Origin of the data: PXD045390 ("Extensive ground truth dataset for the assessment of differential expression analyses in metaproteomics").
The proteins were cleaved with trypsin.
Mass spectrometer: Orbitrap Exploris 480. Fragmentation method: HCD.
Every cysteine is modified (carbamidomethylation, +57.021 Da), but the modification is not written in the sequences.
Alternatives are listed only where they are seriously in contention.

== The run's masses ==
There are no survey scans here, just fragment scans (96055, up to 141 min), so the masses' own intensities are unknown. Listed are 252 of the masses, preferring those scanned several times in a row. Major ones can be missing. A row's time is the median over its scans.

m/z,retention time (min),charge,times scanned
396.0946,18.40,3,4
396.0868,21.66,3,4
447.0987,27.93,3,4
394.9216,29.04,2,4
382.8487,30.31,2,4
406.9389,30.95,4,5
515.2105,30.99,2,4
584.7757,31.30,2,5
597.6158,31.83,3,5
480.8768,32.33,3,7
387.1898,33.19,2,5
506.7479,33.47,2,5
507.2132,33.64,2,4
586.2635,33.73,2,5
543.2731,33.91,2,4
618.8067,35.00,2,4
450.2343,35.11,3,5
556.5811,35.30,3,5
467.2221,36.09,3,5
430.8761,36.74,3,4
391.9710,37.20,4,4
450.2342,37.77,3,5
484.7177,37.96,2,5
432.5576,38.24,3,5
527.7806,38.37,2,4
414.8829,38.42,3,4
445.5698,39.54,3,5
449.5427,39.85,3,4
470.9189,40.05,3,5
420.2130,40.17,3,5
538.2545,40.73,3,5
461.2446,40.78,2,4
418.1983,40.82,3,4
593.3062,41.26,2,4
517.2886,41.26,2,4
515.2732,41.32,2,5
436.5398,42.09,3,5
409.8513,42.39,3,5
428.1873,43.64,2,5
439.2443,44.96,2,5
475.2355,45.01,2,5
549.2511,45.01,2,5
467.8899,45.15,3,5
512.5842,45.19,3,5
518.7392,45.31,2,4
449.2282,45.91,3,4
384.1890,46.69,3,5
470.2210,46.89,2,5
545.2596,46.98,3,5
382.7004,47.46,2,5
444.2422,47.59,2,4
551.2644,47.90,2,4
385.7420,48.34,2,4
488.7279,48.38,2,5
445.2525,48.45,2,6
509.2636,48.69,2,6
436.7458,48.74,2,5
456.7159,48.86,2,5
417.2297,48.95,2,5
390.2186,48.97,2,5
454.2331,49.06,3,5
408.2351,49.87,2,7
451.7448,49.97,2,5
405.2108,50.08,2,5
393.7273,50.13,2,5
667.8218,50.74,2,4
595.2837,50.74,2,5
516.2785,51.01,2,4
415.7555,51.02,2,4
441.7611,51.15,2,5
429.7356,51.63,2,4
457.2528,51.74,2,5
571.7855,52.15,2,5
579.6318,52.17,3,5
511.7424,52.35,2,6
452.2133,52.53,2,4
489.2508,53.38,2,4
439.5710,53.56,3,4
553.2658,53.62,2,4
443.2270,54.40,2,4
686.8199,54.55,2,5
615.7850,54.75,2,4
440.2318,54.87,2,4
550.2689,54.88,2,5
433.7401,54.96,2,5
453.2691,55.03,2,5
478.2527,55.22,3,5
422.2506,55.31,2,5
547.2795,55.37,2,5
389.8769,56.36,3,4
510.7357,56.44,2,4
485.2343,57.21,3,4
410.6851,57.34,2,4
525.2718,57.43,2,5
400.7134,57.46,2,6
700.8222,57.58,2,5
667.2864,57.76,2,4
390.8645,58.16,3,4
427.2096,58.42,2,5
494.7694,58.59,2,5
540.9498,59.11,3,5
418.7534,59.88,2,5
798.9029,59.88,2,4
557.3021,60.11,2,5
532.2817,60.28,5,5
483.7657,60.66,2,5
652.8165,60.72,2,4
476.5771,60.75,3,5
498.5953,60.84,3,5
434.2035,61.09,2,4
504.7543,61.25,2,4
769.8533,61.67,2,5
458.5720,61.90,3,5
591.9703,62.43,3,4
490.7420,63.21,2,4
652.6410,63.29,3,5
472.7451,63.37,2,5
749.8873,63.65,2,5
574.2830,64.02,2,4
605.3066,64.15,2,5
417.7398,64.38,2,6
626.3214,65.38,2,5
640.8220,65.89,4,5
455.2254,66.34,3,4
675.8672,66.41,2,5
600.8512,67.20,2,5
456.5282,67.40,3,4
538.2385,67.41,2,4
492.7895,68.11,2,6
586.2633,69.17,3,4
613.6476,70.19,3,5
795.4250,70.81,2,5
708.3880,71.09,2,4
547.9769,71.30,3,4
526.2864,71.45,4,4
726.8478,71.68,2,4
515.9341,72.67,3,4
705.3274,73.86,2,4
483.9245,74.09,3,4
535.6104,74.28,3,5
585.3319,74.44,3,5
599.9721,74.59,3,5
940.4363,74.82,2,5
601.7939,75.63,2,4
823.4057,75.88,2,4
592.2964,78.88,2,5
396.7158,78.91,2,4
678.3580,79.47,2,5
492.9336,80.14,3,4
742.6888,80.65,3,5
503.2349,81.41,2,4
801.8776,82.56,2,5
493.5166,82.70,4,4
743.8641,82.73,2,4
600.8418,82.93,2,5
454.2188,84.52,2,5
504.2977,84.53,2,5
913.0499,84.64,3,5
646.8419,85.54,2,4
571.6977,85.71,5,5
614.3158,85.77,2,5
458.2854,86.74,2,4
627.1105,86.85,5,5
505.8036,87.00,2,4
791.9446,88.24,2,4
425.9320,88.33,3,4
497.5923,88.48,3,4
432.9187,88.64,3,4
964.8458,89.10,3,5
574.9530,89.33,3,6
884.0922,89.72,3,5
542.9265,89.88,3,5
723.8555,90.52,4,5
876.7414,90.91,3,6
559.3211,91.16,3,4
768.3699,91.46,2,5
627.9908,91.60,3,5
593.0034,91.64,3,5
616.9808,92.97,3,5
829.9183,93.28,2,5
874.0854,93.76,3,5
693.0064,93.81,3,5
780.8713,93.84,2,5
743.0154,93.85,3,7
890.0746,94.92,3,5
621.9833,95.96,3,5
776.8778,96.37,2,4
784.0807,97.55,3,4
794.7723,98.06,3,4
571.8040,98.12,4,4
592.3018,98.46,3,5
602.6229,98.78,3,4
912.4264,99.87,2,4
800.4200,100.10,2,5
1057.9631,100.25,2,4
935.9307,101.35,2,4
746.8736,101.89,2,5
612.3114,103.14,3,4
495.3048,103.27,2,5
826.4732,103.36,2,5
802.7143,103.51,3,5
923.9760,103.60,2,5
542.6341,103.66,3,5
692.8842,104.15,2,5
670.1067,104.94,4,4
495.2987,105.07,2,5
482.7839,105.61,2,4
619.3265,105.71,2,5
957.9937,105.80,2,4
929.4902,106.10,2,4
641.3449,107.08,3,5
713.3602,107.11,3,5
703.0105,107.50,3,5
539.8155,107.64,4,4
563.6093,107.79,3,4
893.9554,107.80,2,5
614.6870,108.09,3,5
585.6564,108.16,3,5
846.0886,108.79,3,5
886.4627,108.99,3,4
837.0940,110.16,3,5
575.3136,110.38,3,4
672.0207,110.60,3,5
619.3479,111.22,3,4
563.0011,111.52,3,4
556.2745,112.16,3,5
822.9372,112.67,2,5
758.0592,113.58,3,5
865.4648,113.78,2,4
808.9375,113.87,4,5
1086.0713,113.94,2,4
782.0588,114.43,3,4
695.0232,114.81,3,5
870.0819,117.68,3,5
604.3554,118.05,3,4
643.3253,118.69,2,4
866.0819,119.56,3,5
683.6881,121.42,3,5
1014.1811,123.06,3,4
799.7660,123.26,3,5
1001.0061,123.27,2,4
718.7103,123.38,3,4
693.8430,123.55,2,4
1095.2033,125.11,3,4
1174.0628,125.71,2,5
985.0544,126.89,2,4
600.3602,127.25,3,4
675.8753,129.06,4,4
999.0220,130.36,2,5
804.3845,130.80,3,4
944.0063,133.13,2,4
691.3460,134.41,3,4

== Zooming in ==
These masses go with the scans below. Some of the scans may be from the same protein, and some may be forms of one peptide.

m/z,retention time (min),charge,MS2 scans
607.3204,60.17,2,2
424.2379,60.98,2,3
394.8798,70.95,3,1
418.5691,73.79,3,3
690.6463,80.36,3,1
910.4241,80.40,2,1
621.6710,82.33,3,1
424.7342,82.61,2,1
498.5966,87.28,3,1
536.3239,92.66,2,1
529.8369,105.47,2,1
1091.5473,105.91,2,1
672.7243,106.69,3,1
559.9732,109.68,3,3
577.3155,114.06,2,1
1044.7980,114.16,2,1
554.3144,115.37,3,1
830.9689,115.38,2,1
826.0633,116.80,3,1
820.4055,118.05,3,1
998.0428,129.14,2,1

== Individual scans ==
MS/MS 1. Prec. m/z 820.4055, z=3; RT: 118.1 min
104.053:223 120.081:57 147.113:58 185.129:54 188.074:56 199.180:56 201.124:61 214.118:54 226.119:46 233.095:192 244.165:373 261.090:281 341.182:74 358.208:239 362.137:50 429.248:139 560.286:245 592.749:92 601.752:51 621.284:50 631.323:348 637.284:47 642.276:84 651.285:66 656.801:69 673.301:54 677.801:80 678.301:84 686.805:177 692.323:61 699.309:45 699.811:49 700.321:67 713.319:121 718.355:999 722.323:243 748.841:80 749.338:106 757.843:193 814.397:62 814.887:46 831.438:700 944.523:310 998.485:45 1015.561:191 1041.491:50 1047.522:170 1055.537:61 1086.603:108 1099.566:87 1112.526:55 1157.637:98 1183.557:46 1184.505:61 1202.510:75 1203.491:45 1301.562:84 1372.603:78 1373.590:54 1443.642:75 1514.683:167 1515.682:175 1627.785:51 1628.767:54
Peak identities: 147.11 [y1 +K], 244.17 [y2 +P], 358.21 [y3 +N], 429.25 [y4 +A], 560.29 [y5 +M], 631.32 [y6 +A], 718.36 [y7 +S], 831.44 [y8 +L], 944.52 [y9 +L], 1015.56 [y10 +A], 1086.60 [y11 +A], 1157.64 [y12 +A], 1099.57 [y22(2+)], 261.09 [b2 +ME], 362.14 [b3 +T], 1202.51 [b11], 601.75 [b11(2+)], 1301.56 [b12 +V], 651.29 [b12(2+)], 1372.60 [b13 +A], 686.81 [b13(2+)], 1443.64 [b14 +A], 722.32 [b14(2+)], 1514.68 [b15 +A], 757.84 [b15(2+)], 341.18 [y3-NH3], 592.75 [b11-H2O(2+)], 642.28 [b12-H2O(2+)], 677.80 [b13-H2O(2+)], 713.32 [b14-H2O(2+)], 748.84 [b15-H2O(2+)], 233.10 [a2], 185.13 [int LA], 201.12 [int TV], 214.12 [int AAA], 104.05 [immonium M], 678.30 [b13-H2O(2+)+i], 749.34 [b15-H2O(2+)+i], 1515.68 [b15+i]
Best candidate: METSDLADHTTVAAALLSAMANPK as its M+1 isotope
Match probability: 99%

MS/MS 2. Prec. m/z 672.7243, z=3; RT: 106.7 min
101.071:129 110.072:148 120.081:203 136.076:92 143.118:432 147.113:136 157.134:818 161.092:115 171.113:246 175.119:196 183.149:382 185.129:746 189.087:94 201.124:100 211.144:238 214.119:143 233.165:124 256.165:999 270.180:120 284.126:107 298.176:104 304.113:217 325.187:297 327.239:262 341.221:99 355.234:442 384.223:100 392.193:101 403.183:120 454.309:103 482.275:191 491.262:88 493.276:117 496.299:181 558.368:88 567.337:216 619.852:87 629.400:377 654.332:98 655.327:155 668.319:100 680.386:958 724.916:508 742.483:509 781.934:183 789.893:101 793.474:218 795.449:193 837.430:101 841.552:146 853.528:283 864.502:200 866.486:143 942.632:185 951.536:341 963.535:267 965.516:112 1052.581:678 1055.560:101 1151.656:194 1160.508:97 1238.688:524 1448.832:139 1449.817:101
Peak identities: 175.12 [y1 +R], 680.39 [y6], 793.47 [y7 +L], 864.50 [y8 +A], 951.54 [y9 +S], 1052.58 [y10 +T], 1151.66 [y11 +V], 1238.69 [y12 +S], 619.85 [y12(2+)], 1448.83 [y14 +PI], 724.92 [y14(2+)], 781.93 [y15(2+) +N], 185.13 [b2 +AI], 256.17 [b3 +A], 355.23 [b4 +V], 454.31 [b5 +V], 157.13 [a2], 327.24 [a4], 143.12 [int AV-CO], 171.11 [int AV], 183.15 [int PI-CO], 201.12 [int IS], 211.14 [int PI], 214.12 [int VN], 270.18 [int AVV], 298.18 [int PIS], 325.19 [int NPI], 384.22 [int AVVN], 110.07 [immonium H]
Best candidate: AIAVVNPISVTSALPHASLR
Match probability: 99%
Probable co-eluting peptide: TSDVAGDGTTTATVLAQAIVK/3 at m/z 673.69, with 147.11 [y1], 189.09 [b2], 304.11 [b3], 403.18 [b4], 629.40 [y6], 742.48 [y7], 841.55 [y8]

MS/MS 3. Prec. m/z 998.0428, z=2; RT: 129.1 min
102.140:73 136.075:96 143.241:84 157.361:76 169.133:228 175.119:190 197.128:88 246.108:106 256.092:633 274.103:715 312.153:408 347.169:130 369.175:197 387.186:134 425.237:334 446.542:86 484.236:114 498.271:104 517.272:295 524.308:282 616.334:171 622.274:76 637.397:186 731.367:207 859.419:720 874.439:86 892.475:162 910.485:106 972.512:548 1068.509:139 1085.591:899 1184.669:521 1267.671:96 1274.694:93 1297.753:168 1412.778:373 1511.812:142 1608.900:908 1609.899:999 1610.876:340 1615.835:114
Peak identities: 175.12 [y1 +R], 347.17 [y3 +GD], 517.27 [y5 +GL], 616.33 [y6 +V], 731.37 [y7 +D], 859.42 [y8 +Q], 972.51 [y9 +I], 1085.59 [y10 +L], 1184.67 [y11 +V], 1297.75 [y12 +L], 1412.78 [y13 +D], 1608.90 [y15 +PV], 274.10 [b3 +DGT], 387.19 [b4 +L], 484.24 [b5 +P], 910.49 [b9], 256.09 [b3-H2O], 369.18 [b4-H2O], 892.48 [b9-H2O], 246.11 [a3], 169.13 [int PV-CO], 197.13 [int PV], 312.15 [int PVD], 425.24 [int LPVD], 524.31 [int PVDLV], 1609.90 [y15+i]
Best candidate: DGTLPVDLVLIQDVGLGDR
Match probability: 99%

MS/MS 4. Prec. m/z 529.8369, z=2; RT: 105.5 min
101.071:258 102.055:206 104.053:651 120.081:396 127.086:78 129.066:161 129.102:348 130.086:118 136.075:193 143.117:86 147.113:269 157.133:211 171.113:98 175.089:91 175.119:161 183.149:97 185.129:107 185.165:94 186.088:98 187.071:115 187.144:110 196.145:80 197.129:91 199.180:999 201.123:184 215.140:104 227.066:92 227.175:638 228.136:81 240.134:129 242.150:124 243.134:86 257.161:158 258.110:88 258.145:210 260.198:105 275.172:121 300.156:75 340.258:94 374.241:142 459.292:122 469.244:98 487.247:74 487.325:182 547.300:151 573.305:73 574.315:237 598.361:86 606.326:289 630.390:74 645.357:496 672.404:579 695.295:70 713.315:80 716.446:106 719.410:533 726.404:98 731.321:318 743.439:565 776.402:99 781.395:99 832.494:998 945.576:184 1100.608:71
Peak identities: 147.11 [y1 +K], 606.33 [y5], 719.41 [y6 +L], 832.49 [y7 +I], 945.58 [y8 +L], 227.18 [b2 +LL], 340.26 [b3 +I], 129.10 [y1-H2O], 130.09 [y1-NH3], 215.14 [y4-NH3(2+)], 199.18 [a2]
Best candidate: LLILCSLVK
Match probability: 85%
Probable co-eluting peptide: AGGSTLEDIAGQLNLK/3 at m/z 529.62, with 129.07 [b2], 186.09 [b3], 260.20 [y2], 374.24 [y3], 487.25 [b6], 487.33 [y4], 672.40 [y6], 731.32 [b8], 743.44 [y7]

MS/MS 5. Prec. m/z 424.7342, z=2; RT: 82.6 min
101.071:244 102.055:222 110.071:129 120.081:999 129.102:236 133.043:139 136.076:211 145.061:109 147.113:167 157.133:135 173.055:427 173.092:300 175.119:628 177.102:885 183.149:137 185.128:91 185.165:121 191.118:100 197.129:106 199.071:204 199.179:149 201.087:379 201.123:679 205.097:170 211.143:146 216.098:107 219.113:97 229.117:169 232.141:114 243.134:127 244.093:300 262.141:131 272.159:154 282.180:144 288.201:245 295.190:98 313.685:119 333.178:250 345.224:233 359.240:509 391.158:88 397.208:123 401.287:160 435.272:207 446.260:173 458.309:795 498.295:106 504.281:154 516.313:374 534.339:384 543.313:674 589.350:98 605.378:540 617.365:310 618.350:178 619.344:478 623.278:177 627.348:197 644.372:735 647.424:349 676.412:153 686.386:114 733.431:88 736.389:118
Peak identities: 175.12 [y1 +R], 288.20 [y2 +L], 359.24 [y3 +A], 458.31 [y4 +V], 605.38 [y5 +F], 676.41 [y6 +A], 733.43 [y7 +G], 173.06 [b2 +N[+0.9840]G], 244.09 [b3 +A], 391.16 [b4 +F], 145.06 [a2], 216.10 [a3], 120.08 [immonium F]
Best candidate: N[+0.9840]GAFVALR
Match probability: 98%

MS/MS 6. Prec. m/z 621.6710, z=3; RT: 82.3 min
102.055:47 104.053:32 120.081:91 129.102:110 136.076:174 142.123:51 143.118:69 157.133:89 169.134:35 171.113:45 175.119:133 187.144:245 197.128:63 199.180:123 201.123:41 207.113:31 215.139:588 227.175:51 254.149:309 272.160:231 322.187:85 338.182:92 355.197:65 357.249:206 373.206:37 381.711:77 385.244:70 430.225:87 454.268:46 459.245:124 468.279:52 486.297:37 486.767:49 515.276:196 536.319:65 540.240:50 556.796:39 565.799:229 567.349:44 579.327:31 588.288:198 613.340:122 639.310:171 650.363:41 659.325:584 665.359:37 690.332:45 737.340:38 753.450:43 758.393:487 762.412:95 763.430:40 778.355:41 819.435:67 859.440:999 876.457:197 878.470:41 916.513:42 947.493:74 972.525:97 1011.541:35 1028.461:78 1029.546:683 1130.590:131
Peak identities: 175.12 [y1 +R], 322.19 [y2 +F], 536.32 [y4 +TL], 665.36 [y5 +E], 762.41 [y6 +P], 381.71 [y6(2+)], 819.44 [y7 +G], 876.46 [y8 +G], 947.49 [y9 +A], 227.18 [b2 +LI], 753.45 [b7], 916.51 [b8 +Y], 199.18 [a2], 355.20 [int EKP], 468.28 [int IEKP], 102.06 [immonium E], 120.08 [immonium F], 136.08 [immonium Y]
Best candidate: LIEKPATYAGGPETLFR
Match probability: 99%

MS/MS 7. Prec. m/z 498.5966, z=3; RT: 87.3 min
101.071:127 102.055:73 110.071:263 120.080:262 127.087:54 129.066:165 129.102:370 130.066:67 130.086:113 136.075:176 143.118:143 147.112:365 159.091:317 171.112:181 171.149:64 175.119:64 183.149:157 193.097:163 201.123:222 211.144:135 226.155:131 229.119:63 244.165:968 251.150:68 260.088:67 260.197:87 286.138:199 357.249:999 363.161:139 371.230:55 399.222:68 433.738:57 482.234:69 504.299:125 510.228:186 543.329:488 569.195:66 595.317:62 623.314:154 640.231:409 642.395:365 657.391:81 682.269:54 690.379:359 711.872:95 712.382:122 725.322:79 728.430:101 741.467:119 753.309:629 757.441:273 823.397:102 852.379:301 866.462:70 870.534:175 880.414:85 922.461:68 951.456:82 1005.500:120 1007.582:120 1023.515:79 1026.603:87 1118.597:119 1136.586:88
Peak identities: 147.11 [y1 +K], 260.20 [y2 +L], 357.25 [y3 +P], 543.33 [y4 +W], 642.40 [y5 +V], 741.47 [y6 +V], 1026.60 [y9 +GDI], 711.87 [y13(2+)], 129.07 [b2 +AG], 640.23 [b7], 753.31 [b8 +I], 852.38 [b9 +V], 951.46 [b10 +V], 129.10 [y1-H2O], 130.09 [y1-NH3], 101.07 [a2], 725.32 [a8], 183.15 [int PL-CO], 201.12 [int DI-CO], 211.14 [int PL], 229.12 [int DI], 260.09 [int GDS], 110.07 [immonium H], 159.09 [immonium W]
Best candidate: AGDSHGDIVVWPLK
Match probability: 99%
Probable co-eluting peptide: IGDSIHIAEVTLPK/3 at m/z 498.28, with 171.11 [b2], 244.17 [y2], 286.14 [b3], 623.31 [b6], 757.44 [y7], 870.53 [y8], 1007.58 [y9], 1136.59 [b11]

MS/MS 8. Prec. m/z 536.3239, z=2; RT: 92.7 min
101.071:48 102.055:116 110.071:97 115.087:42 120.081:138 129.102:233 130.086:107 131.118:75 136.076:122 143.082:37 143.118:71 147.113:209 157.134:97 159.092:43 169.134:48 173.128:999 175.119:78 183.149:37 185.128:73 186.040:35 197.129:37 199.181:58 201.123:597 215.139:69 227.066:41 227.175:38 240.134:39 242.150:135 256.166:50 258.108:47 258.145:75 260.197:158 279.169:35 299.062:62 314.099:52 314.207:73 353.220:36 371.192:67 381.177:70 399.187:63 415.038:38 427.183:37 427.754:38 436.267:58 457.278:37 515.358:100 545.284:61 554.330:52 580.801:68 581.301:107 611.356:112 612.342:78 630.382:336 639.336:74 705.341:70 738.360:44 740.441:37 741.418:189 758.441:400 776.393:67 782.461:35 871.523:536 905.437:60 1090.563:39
Peak identities: 147.11 [y1 +K], 260.20 [y2 +L], 515.36 [y5 +AAL], 630.38 [y6 +D], 758.44 [y7 +Q], 871.52 [y8 +L], 436.27 [y8(2+)], 201.12 [b2 +SL], 314.21 [b3 +L], 129.10 [y1-H2O], 130.09 [y1-NH3], 741.42 [y7-NH3], 427.75 [y8-NH3(2+)], 173.13 [a2], 115.09 [int AA-CO], 143.08 [int AA], 157.13 [int AL-CO], 185.13 [int AL], 199.18 [int LL-CO], 227.18 [int LL], 242.15 [int LQ], 256.17 [int AAL], 258.11 [int DAA], 371.19 [int DAAL], 101.07 [immonium Q]
Best candidate: SLLQDAALLK
Match probability: 99%

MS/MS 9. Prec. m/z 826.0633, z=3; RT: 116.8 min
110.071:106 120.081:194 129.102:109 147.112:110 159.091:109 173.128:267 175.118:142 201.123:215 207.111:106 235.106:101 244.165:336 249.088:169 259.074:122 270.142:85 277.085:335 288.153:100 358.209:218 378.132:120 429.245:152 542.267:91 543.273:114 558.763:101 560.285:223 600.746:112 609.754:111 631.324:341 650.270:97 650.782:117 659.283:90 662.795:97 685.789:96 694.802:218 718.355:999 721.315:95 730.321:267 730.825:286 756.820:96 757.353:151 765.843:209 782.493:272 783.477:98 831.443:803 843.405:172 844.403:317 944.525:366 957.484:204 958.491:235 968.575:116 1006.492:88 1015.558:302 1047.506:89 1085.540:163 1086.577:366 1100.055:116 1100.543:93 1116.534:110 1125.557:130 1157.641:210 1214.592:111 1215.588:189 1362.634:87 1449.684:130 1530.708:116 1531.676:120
Peak identities: 147.11 [y1 +K], 244.17 [y2 +P], 358.21 [y3 +N], 429.25 [y4 +A], 560.29 [y5 +M], 631.32 [y6 +A], 718.36 [y7 +S], 831.44 [y8 +L], 944.53 [y9 +L], 1015.56 [y10 +A], 1157.64 [y12 +AA], 277.09 [b2 +M[+15.9949]E], 378.13 [b3 +T], 609.75 [b11(2+)], 659.28 [b12(2+) +V], 694.80 [b13(2+) +A], 730.32 [b14(2+) +A], 765.84 [b15(2+) +A], 129.10 [y1-H2O], 259.07 [b2-H2O], 600.75 [b11-H2O(2+)], 685.79 [b13-H2O(2+)], 721.32 [b14-H2O(2+)], 249.09 [a2], 173.13 [int TV-CO], 201.12 [int TV], 110.07 [immonium H], 730.83 [b14(2+)+i]
Best candidate: M[+15.9949]ETSDLADHTTVAAALLSAMANPK as its M+2 isotope
Match probability: 90%

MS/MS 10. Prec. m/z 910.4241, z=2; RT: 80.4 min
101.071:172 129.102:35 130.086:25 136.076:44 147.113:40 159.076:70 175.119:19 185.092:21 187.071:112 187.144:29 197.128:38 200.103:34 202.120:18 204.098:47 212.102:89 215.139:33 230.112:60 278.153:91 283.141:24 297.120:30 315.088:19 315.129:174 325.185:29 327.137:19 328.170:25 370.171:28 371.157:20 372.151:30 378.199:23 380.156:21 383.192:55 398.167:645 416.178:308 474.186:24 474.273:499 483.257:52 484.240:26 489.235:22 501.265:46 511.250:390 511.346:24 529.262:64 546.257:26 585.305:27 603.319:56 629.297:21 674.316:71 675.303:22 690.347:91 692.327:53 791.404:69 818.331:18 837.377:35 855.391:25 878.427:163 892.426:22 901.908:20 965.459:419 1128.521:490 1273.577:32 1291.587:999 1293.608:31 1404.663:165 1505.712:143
Peak identities: 147.11 [y1 +K], 278.15 [y2 +M], 474.27 [y4 +PV], 603.32 [y5 +E], 690.35 [y6 +S], 791.40 [y7 +T], 878.43 [y8 +S], 965.46 [y9 +S], 1128.52 [y10 +Y], 1291.59 [y11 +Y], 1404.66 [y12 +I], 1505.71 [y13 +T], 187.07 [b2 +DA], 315.13 [b3 +Q], 416.18 [b4 +T], 529.26 [b5 +I], 692.33 [b6 +Y], 855.39 [b7 +Y], 129.10 [y1-H2O], 130.09 [y1-NH3], 585.31 [y5-H2O], 1273.58 [y11-H2O], 297.12 [b3-H2O], 398.17 [b4-H2O], 511.25 [b5-H2O], 674.32 [b6-H2O], 675.30 [b6-NH3], 837.38 [b7-H2O], 159.08 [a2], 501.27 [a5], 901.91 [prec-NH3(2+)], 187.14 [int TI-CO], 197.13 [int PV], 200.10 [int AQ], 202.12 [int QT-CO], 212.10 [int QT-H2O], 215.14 [int TI], 230.11 [int QT], 328.17 [int PVM], 378.20 [int TIY], 101.07 [immonium Q], 136.08 [immonium Y]
Best candidate: DAQTIYYSSTSEPVMK
Match probability: 99%

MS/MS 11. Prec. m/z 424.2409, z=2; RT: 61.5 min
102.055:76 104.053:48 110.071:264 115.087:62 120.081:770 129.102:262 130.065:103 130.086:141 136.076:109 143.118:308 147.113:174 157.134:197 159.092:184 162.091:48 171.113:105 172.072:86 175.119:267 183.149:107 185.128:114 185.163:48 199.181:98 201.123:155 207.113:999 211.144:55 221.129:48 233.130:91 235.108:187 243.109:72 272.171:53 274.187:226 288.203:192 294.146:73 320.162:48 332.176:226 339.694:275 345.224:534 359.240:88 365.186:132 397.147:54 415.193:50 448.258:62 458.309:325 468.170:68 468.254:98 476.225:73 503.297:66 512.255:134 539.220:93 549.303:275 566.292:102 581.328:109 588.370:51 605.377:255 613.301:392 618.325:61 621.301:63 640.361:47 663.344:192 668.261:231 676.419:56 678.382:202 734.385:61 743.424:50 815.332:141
Compared with scan 5, this peptide measures about 0.99 Da lighter. The peaks in common include scan 5's y1, y2, y3, y4, y5 and y6. Shifted by that mass: scan 5's b2 to 172.07, b3 to 243.11.
Peak identities: 175.12 [y1 +R], 288.20 [y2 +L], 359.24 [y3 +A], 458.31 [y4 +V], 605.38 [y5 +F], 676.42 [y6 +A], 172.07 [b2 +NG], 243.11 [b3 +A], 120.08 [immonium F]
Best candidate: NGAFVALR
Match probability: 90%
Probable co-eluting peptide: DSGHAAEFIAVR/3 at m/z 424.88, with 274.19 [y2], 345.22 [y3], 397.15 [b4], 539.22 [b6], 668.26 [b7], 815.33 [b8]

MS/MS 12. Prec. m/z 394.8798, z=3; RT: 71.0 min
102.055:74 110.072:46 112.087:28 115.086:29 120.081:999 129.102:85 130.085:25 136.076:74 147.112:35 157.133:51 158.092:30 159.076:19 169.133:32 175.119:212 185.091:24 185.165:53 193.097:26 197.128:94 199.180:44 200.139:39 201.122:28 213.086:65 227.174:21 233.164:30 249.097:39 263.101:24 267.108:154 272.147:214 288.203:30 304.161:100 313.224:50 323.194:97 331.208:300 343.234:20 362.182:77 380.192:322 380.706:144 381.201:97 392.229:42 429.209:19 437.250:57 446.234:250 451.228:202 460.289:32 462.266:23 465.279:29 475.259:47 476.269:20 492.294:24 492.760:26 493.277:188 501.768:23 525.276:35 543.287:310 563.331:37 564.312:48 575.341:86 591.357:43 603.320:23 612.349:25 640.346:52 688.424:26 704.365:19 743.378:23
Peak identities: 175.12 [y1 +R], 331.21 [y3 +GV], 446.23 [y4 +D], 543.29 [y5 +P], 272.15 [y5(2+)], 267.11 [b2 +EH], 380.19 [b3 +L], 493.28 [b4 +L], 640.35 [b5 +F], 158.09 [y1-NH3], 429.21 [y4-NH3], 525.28 [y5-H2O], 249.10 [b2-H2O], 362.18 [b3-H2O], 102.06 [a1], 465.28 [a4], 612.35 [a5], 185.09 [int PD-CO], 199.18 [int LL-CO], 213.09 [int PD], 227.17 [int LL], 110.07 [immonium H], 112.09 [immonium R-NH3], 120.08 [immonium F]
Best candidate: EHLLFPDGVR
Match probability: 99%

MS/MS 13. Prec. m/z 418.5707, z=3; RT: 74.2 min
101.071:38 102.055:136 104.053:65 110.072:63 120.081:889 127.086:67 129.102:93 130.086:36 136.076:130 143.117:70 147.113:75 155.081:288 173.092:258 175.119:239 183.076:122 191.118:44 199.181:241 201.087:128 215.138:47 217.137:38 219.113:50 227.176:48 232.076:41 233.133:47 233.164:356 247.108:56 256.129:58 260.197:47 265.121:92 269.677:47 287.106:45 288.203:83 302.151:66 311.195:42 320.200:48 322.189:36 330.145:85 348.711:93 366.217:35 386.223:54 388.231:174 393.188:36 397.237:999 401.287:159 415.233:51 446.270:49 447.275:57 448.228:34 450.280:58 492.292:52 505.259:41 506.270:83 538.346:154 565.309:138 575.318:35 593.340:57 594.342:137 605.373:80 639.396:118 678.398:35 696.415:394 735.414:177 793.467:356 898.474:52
Peak identities: 175.12 [y1 +R], 288.20 [y2 +I], 401.29 [y3 +L], 538.35 [y4 +H], 269.68 [y4(2+)], 639.40 [y5 +T], 320.20 [y5(2+)], 696.42 [y6 +G], 348.71 [y6(2+)], 793.47 [y7 +P], 397.24 [y7(2+)], 201.09 [b2 +EA], 311.20 [y5-H2O(2+)], 678.40 [y6-H2O], 388.23 [y7-H2O(2+)], 183.08 [b2-H2O], 330.15 [b3-H2O], 102.06 [a1], 173.09 [a2], 127.09 [int PG-CO], 155.08 [int PG], 191.12 [int AF-CO], 219.11 [int AF], 256.13 [int PGT], 393.19 [int PGTH], 415.23 [int FIPG], 506.27 [int PGTHL], 110.07 [immonium H], 120.08 [immonium F]
Best candidate: EAFIPGTHLIR
Match probability: 99%
Probable co-eluting peptide: LIEYGIDFKR/3 at m/z 418.57, with 227.18 [b2], 450.28 [y3], 565.31 [y4], 735.41 [y6], 898.47 [y7]

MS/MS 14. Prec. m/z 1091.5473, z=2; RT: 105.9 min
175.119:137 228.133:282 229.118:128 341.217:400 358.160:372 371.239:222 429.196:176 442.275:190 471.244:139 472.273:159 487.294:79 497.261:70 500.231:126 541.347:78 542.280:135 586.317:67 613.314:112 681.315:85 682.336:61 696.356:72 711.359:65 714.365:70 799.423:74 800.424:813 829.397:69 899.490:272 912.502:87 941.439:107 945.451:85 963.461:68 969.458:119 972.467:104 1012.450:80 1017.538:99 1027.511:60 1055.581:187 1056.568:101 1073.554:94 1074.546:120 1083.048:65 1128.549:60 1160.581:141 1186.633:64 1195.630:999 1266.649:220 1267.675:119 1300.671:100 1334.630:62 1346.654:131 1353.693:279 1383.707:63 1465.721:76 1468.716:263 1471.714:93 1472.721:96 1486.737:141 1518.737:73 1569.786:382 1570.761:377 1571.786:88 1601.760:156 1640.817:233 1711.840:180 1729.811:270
Peak identities: 175.12 [y1 +R], 371.24 [y3 +PV], 442.28 [y4 +A], 541.35 [y5 +V], 799.42 [y7 +EE], 912.50 [y8 +I], 1195.63 [y11 +PAD], 1266.65 [y12 +A], 1353.69 [y13 +S], 1468.72 [y14 +D], 1569.79 [y15 +T], 1640.82 [y16 +A], 1711.84 [y17 +A], 229.12 [b2 +LD], 358.16 [b3 +E], 471.24 [b4 +L], 542.28 [b5 +A], 613.31 [b6 +A], 714.37 [b7 +T], 829.40 [b8 +D], 696.36 [b7-H2O], 969.46 [b10-H2O], 1083.05 [prec-NH3(2+)], 429.20 [int DELA]
Best candidate: LDELAATDSAPADIEEVAPVR
Match probability: 99%

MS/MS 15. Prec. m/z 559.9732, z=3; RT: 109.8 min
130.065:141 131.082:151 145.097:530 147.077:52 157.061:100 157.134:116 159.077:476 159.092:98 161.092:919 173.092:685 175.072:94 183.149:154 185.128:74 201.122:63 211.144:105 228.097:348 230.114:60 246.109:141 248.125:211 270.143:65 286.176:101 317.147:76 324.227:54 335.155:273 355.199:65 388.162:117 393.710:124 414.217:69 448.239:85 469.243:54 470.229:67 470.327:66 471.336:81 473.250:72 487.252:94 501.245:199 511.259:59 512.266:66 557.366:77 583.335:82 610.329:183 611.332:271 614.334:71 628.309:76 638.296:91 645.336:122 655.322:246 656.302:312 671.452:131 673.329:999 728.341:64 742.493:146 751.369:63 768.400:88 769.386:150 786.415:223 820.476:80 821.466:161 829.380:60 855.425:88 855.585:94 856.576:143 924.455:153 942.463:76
Peak identities: none
Best candidate: no peptide assigned
Some peaks fit a peptide that may have been co-isolated: TALSNWISSAA/2 at m/z 560.78, with 161.09 [y2], 173.09 [b2], 248.13 [y3], 286.18 [b3], 335.16 [y4], 448.24 [y5], 487.25 [b5], 673.33 [b6], 786.42 [b7]

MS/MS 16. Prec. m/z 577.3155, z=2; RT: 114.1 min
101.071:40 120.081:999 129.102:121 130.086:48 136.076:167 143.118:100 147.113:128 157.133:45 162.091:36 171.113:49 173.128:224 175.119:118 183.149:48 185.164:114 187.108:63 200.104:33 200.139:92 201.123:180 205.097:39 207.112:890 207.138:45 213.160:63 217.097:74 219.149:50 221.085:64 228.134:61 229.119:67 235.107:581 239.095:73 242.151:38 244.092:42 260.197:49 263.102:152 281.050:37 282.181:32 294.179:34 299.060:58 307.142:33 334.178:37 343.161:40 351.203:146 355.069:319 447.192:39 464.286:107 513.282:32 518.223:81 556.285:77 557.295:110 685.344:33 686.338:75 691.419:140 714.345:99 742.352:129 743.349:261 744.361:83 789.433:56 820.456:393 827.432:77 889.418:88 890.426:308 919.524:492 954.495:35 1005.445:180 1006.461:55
Peak identities: 147.11 [y1 +K], 294.18 [y2 +F], 351.20 [y3 +G], 464.29 [y4 +L], 691.42 [y6 +NI], 820.46 [y7 +E], 919.52 [y8 +V], 235.11 [b2 +SF], 334.18 [b3 +V], 129.10 [y1-H2O], 130.09 [y1-NH3], 217.10 [b2-H2O], 207.11 [a2], 143.12 [int LG-CO], 171.11 [int LG], 200.14 [int NI-CO], 201.12 [int VE-CO], 205.10 [int GF], 228.13 [int NI], 229.12 [int VE], 244.09 [int EN], 343.16 [int VEN], 120.08 [immonium F]
Best candidate: SFVENILGFK
Match probability: 99%

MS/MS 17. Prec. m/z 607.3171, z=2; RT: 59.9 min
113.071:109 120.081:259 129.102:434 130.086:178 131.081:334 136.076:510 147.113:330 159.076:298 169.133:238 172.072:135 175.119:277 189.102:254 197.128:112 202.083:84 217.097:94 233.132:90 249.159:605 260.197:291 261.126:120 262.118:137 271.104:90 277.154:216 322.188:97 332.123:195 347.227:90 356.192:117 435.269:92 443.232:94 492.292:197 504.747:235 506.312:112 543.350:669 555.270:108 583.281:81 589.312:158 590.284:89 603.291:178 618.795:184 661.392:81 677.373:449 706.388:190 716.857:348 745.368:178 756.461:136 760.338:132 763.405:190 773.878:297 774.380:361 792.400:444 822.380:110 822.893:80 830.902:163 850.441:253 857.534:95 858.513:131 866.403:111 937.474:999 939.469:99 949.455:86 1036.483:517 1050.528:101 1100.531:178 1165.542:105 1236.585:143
Peak identities: 175.12 [y1 +R], 706.39 [y6], 763.41 [y7 +G], 850.44 [y8 +S], 937.47 [y9 +S], 1100.53 [y10 +Y], 277.15 [b2 +IY], 249.16 [a2], 136.08 [immonium Y]
Best candidate: IYSSGPGLYTR
Match probability: 99%

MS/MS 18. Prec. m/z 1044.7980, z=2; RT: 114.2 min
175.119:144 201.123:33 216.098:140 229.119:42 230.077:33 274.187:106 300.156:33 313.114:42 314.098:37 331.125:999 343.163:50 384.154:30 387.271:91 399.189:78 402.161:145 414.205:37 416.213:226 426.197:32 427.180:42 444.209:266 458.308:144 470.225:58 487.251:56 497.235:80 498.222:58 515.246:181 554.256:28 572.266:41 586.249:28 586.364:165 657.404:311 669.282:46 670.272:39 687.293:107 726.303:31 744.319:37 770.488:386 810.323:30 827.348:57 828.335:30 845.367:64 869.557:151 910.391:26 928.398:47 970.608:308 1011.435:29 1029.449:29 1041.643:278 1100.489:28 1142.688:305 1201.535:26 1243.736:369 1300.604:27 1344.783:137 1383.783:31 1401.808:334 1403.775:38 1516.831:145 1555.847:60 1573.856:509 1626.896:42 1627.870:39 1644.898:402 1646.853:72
Peak identities: none
Best candidate: unidentified
Some peaks fit a peptide that may have been co-isolated: TNDIAGDGTTTATVLAQAIVR/2 at m/z 1044.55, with 175.12 [y1], 216.10 [b2], 274.19 [y2], 331.13 [b3], 387.27 [y3], 444.21 [b4], 458.31 [y4], 515.25 [b5], 572.27 [b6], 586.36 [y5], 657.40 [y6], 687.29 [b7], 744.32 [b8], 770.49 [y7], 845.37 [b9], 869.56 [y8], 970.61 [y9], 1041.64 [y10], 1142.69 [y11], 1243.74 [y12], 1344.78 [y13], 1401.81 [y14], 1516.83 [y15], 1573.86 [y16], 1644.90 [y17]

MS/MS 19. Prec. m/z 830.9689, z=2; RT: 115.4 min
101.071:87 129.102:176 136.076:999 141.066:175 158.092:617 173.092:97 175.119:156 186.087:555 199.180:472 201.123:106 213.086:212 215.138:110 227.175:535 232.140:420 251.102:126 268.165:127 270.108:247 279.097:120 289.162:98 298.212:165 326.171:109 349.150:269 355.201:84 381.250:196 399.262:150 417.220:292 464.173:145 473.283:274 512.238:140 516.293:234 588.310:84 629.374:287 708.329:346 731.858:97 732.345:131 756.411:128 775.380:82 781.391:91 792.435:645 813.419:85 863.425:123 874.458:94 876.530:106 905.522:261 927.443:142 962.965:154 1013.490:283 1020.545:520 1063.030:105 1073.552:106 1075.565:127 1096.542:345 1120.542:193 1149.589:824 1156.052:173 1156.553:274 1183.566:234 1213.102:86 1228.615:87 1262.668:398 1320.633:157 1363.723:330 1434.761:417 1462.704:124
Peak identities: 175.12 [y1 +R], 289.16 [y2 +N], 417.22 [y3 +Q], 516.29 [y4 +V], 629.37 [y5 +L], 792.44 [y6 +Y], 905.52 [y7 +I], 1020.55 [y8 +D], 1149.59 [y9 +E], 1262.67 [y10 +L], 1363.72 [y11 +T], 1434.76 [y12 +A], 227.18 [b2 +IL], 298.21 [b3 +A], 399.26 [b4 +T], 756.41 [b7 +LED], 158.09 [y1-NH3], 381.25 [b4-H2O], 199.18 [a2], 173.09 [int AT], 215.14 [int TL], 101.07 [immonium Q], 136.08 [immonium Y]
Best candidate: ILATLEDIYLVQNR
Match probability: 99%
Probable co-eluting peptide: NAYDYGPDLADVTAEYVAAHSPYKPYTDGR/4 at m/z 830.64, with 186.09 [b2], 232.14 [y2], 349.15 [b3], 708.33 [y6], 1096.54 [y9], 1183.57 [y10], 1320.63 [y11], 1462.70 [y13]

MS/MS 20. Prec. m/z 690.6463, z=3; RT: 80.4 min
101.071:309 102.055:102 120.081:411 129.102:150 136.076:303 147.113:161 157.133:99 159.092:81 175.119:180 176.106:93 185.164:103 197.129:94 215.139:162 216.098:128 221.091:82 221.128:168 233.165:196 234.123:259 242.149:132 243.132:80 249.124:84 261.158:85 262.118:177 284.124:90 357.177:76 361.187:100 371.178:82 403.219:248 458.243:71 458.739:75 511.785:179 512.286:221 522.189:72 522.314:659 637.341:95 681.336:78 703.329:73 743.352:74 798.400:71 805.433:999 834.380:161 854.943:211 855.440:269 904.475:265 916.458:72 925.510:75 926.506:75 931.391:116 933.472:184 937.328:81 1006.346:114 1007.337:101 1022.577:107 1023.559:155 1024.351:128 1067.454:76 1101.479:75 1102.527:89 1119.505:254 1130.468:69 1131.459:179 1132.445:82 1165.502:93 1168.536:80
Peak identities: 175.12 [y1 +R], 522.31 [y4 +PHL], 637.34 [y5 +D], 805.43 [y7 +PA], 403.22 [y7(2+)], 221.09 [b2 +YG], 522.19 [b5 +EGD], 937.33 [b8 +WND], 1024.35 [b9 +S], 916.46 [y8-NH3], 458.24 [y8-H2O(2+)], 458.74 [y8-NH3(2+)], 1006.35 [b9-H2O], 1007.34 [b9-NH3], 284.12 [int PAD], 101.07 [immonium Q], 102.06 [immonium E], 136.08 [immonium Y], 159.09 [immonium W]
Best candidate: YGEGDWNDSLQPADPHLR
Match probability: 99%

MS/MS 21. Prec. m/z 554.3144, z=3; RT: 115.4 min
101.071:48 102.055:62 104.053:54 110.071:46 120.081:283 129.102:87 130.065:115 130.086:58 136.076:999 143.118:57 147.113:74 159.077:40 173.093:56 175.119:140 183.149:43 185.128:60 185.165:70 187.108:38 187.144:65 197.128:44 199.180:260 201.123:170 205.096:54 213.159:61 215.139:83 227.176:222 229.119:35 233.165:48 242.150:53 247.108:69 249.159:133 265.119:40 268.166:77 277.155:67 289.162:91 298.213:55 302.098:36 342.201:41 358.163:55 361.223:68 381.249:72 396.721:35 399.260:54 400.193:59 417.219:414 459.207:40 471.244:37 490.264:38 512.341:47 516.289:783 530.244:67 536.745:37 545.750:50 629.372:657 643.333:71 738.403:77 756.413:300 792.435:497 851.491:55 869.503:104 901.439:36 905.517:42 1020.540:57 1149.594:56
Same neutral mass as scan 19, in a different charge state and at about the same time. Shared peaks include that scan's y2, y3, y4, y5, y6, y7, y8 and y9.
Peak identities: 175.12 [y1 +R], 289.16 [y2 +N], 417.22 [y3 +Q], 516.29 [y4 +V], 629.37 [y5 +L], 792.44 [y6 +Y], 396.72 [y6(2+)], 905.52 [y7 +I], 1020.54 [y8 +D], 1149.59 [y9 +E], 227.18 [b2 +IL], 298.21 [b3 +A], 399.26 [b4 +T], 512.34 [b5 +L], 756.41 [b7 +ED], 869.50 [b8 +I], 400.19 [y3-NH3], 381.25 [b4-H2O], 738.40 [b7-H2O], 851.49 [b8-H2O], 199.18 [a2], 173.09 [int AT], 185.13 [int LA], 185.17 [int LV-CO], 187.14 [int TL-CO], 197.13 [int TL-H2O], 201.12 [int DI-CO], 213.16 [int LV], 215.14 [int TL], 229.12 [int DI], 249.16 [int IY-CO], 277.16 [int IY], 358.16 [int LED], 459.21 [int TLED], 471.24 [int LEDI], 101.07 [immonium Q], 102.06 [immonium E], 136.08 [immonium Y]
Best candidate: ILATLEDIYLVQNR
Match probability: 99%

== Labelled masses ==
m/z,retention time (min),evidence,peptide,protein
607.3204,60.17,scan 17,IYSSGPGLYTR,Uncharacterized protein (Q1M5K9)
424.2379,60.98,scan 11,NGAFVALR,Uncharacterized protein (Q1M5K9)
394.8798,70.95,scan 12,EHLLFPDGVR,Uncharacterized protein (Q1M5K9)
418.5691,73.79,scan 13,EAFIPGTHLIR,Uncharacterized protein (Q1M5K9)
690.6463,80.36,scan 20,YGEGDWNDSLQPADPHLR,Uncharacterized protein (Q1M5K9)
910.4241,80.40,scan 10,DAQTIYYSSTSEPVMK,nolR1
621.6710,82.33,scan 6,LIEKPATYAGGPETLFR,Uncharacterized protein (Q1M5K9)
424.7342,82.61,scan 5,N[+0.9840]GAFVALR,Uncharacterized protein (Q1M5K9)
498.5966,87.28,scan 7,AGDSHGDIVVWPLK,Uncharacterized protein (Q1M5K9)
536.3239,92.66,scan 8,SLLQDAALLK,Uncharacterized protein (Q1M5K9)
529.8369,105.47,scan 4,LLILCSLVK,nolR1
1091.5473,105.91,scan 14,LDELAATDSAPADIEEVAPVR,Uncharacterized protein (Q1M5K9)
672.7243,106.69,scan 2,AIAVVNPISVTSALPHASLR,Uncharacterized protein (Q1M5K9)
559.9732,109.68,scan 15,unknown,-
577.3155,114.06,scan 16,SFVENILGFK,Uncharacterized protein (Q1M5K9)
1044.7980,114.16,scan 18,unknown,-
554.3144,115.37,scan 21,ILATLEDIYLVQNR,nolR1
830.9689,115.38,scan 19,ILATLEDIYLVQNR,nolR1
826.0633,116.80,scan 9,M[+15.9949]ETSDLADHTTVAAALLSAMANPK as its M+2 isotope,nolR1
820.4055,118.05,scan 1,METSDLADHTTVAAALLSAMANPK as its M+1 isotope,nolR1
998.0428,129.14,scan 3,DGTLPVDLVLIQDVGLGDR,Uncharacterized protein (Q1M5K9)

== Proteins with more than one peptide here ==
- Scans 1, 4, 9, 10, 19 and 21: 4 peptides of Nodulation like protein (nolR1, Q1MDF2, Rhizobium johnstonii). These scans cover residues 1-24, 26-34 and 71-100 of its 105 residues.
- Scans 2, 3, 5, 6, 7, 8, 11, 12, 13, 14, 16, 17 and 20: 12 peptides of Uncharacterized protein (pRL110527, Q1M5K9, Rhizobium johnstonii). These scans cover residues 122-140, 271-301, 548-555, 702-715, 764-792, 904-930, 969-988 and 1027-1047 of its 1085 residues.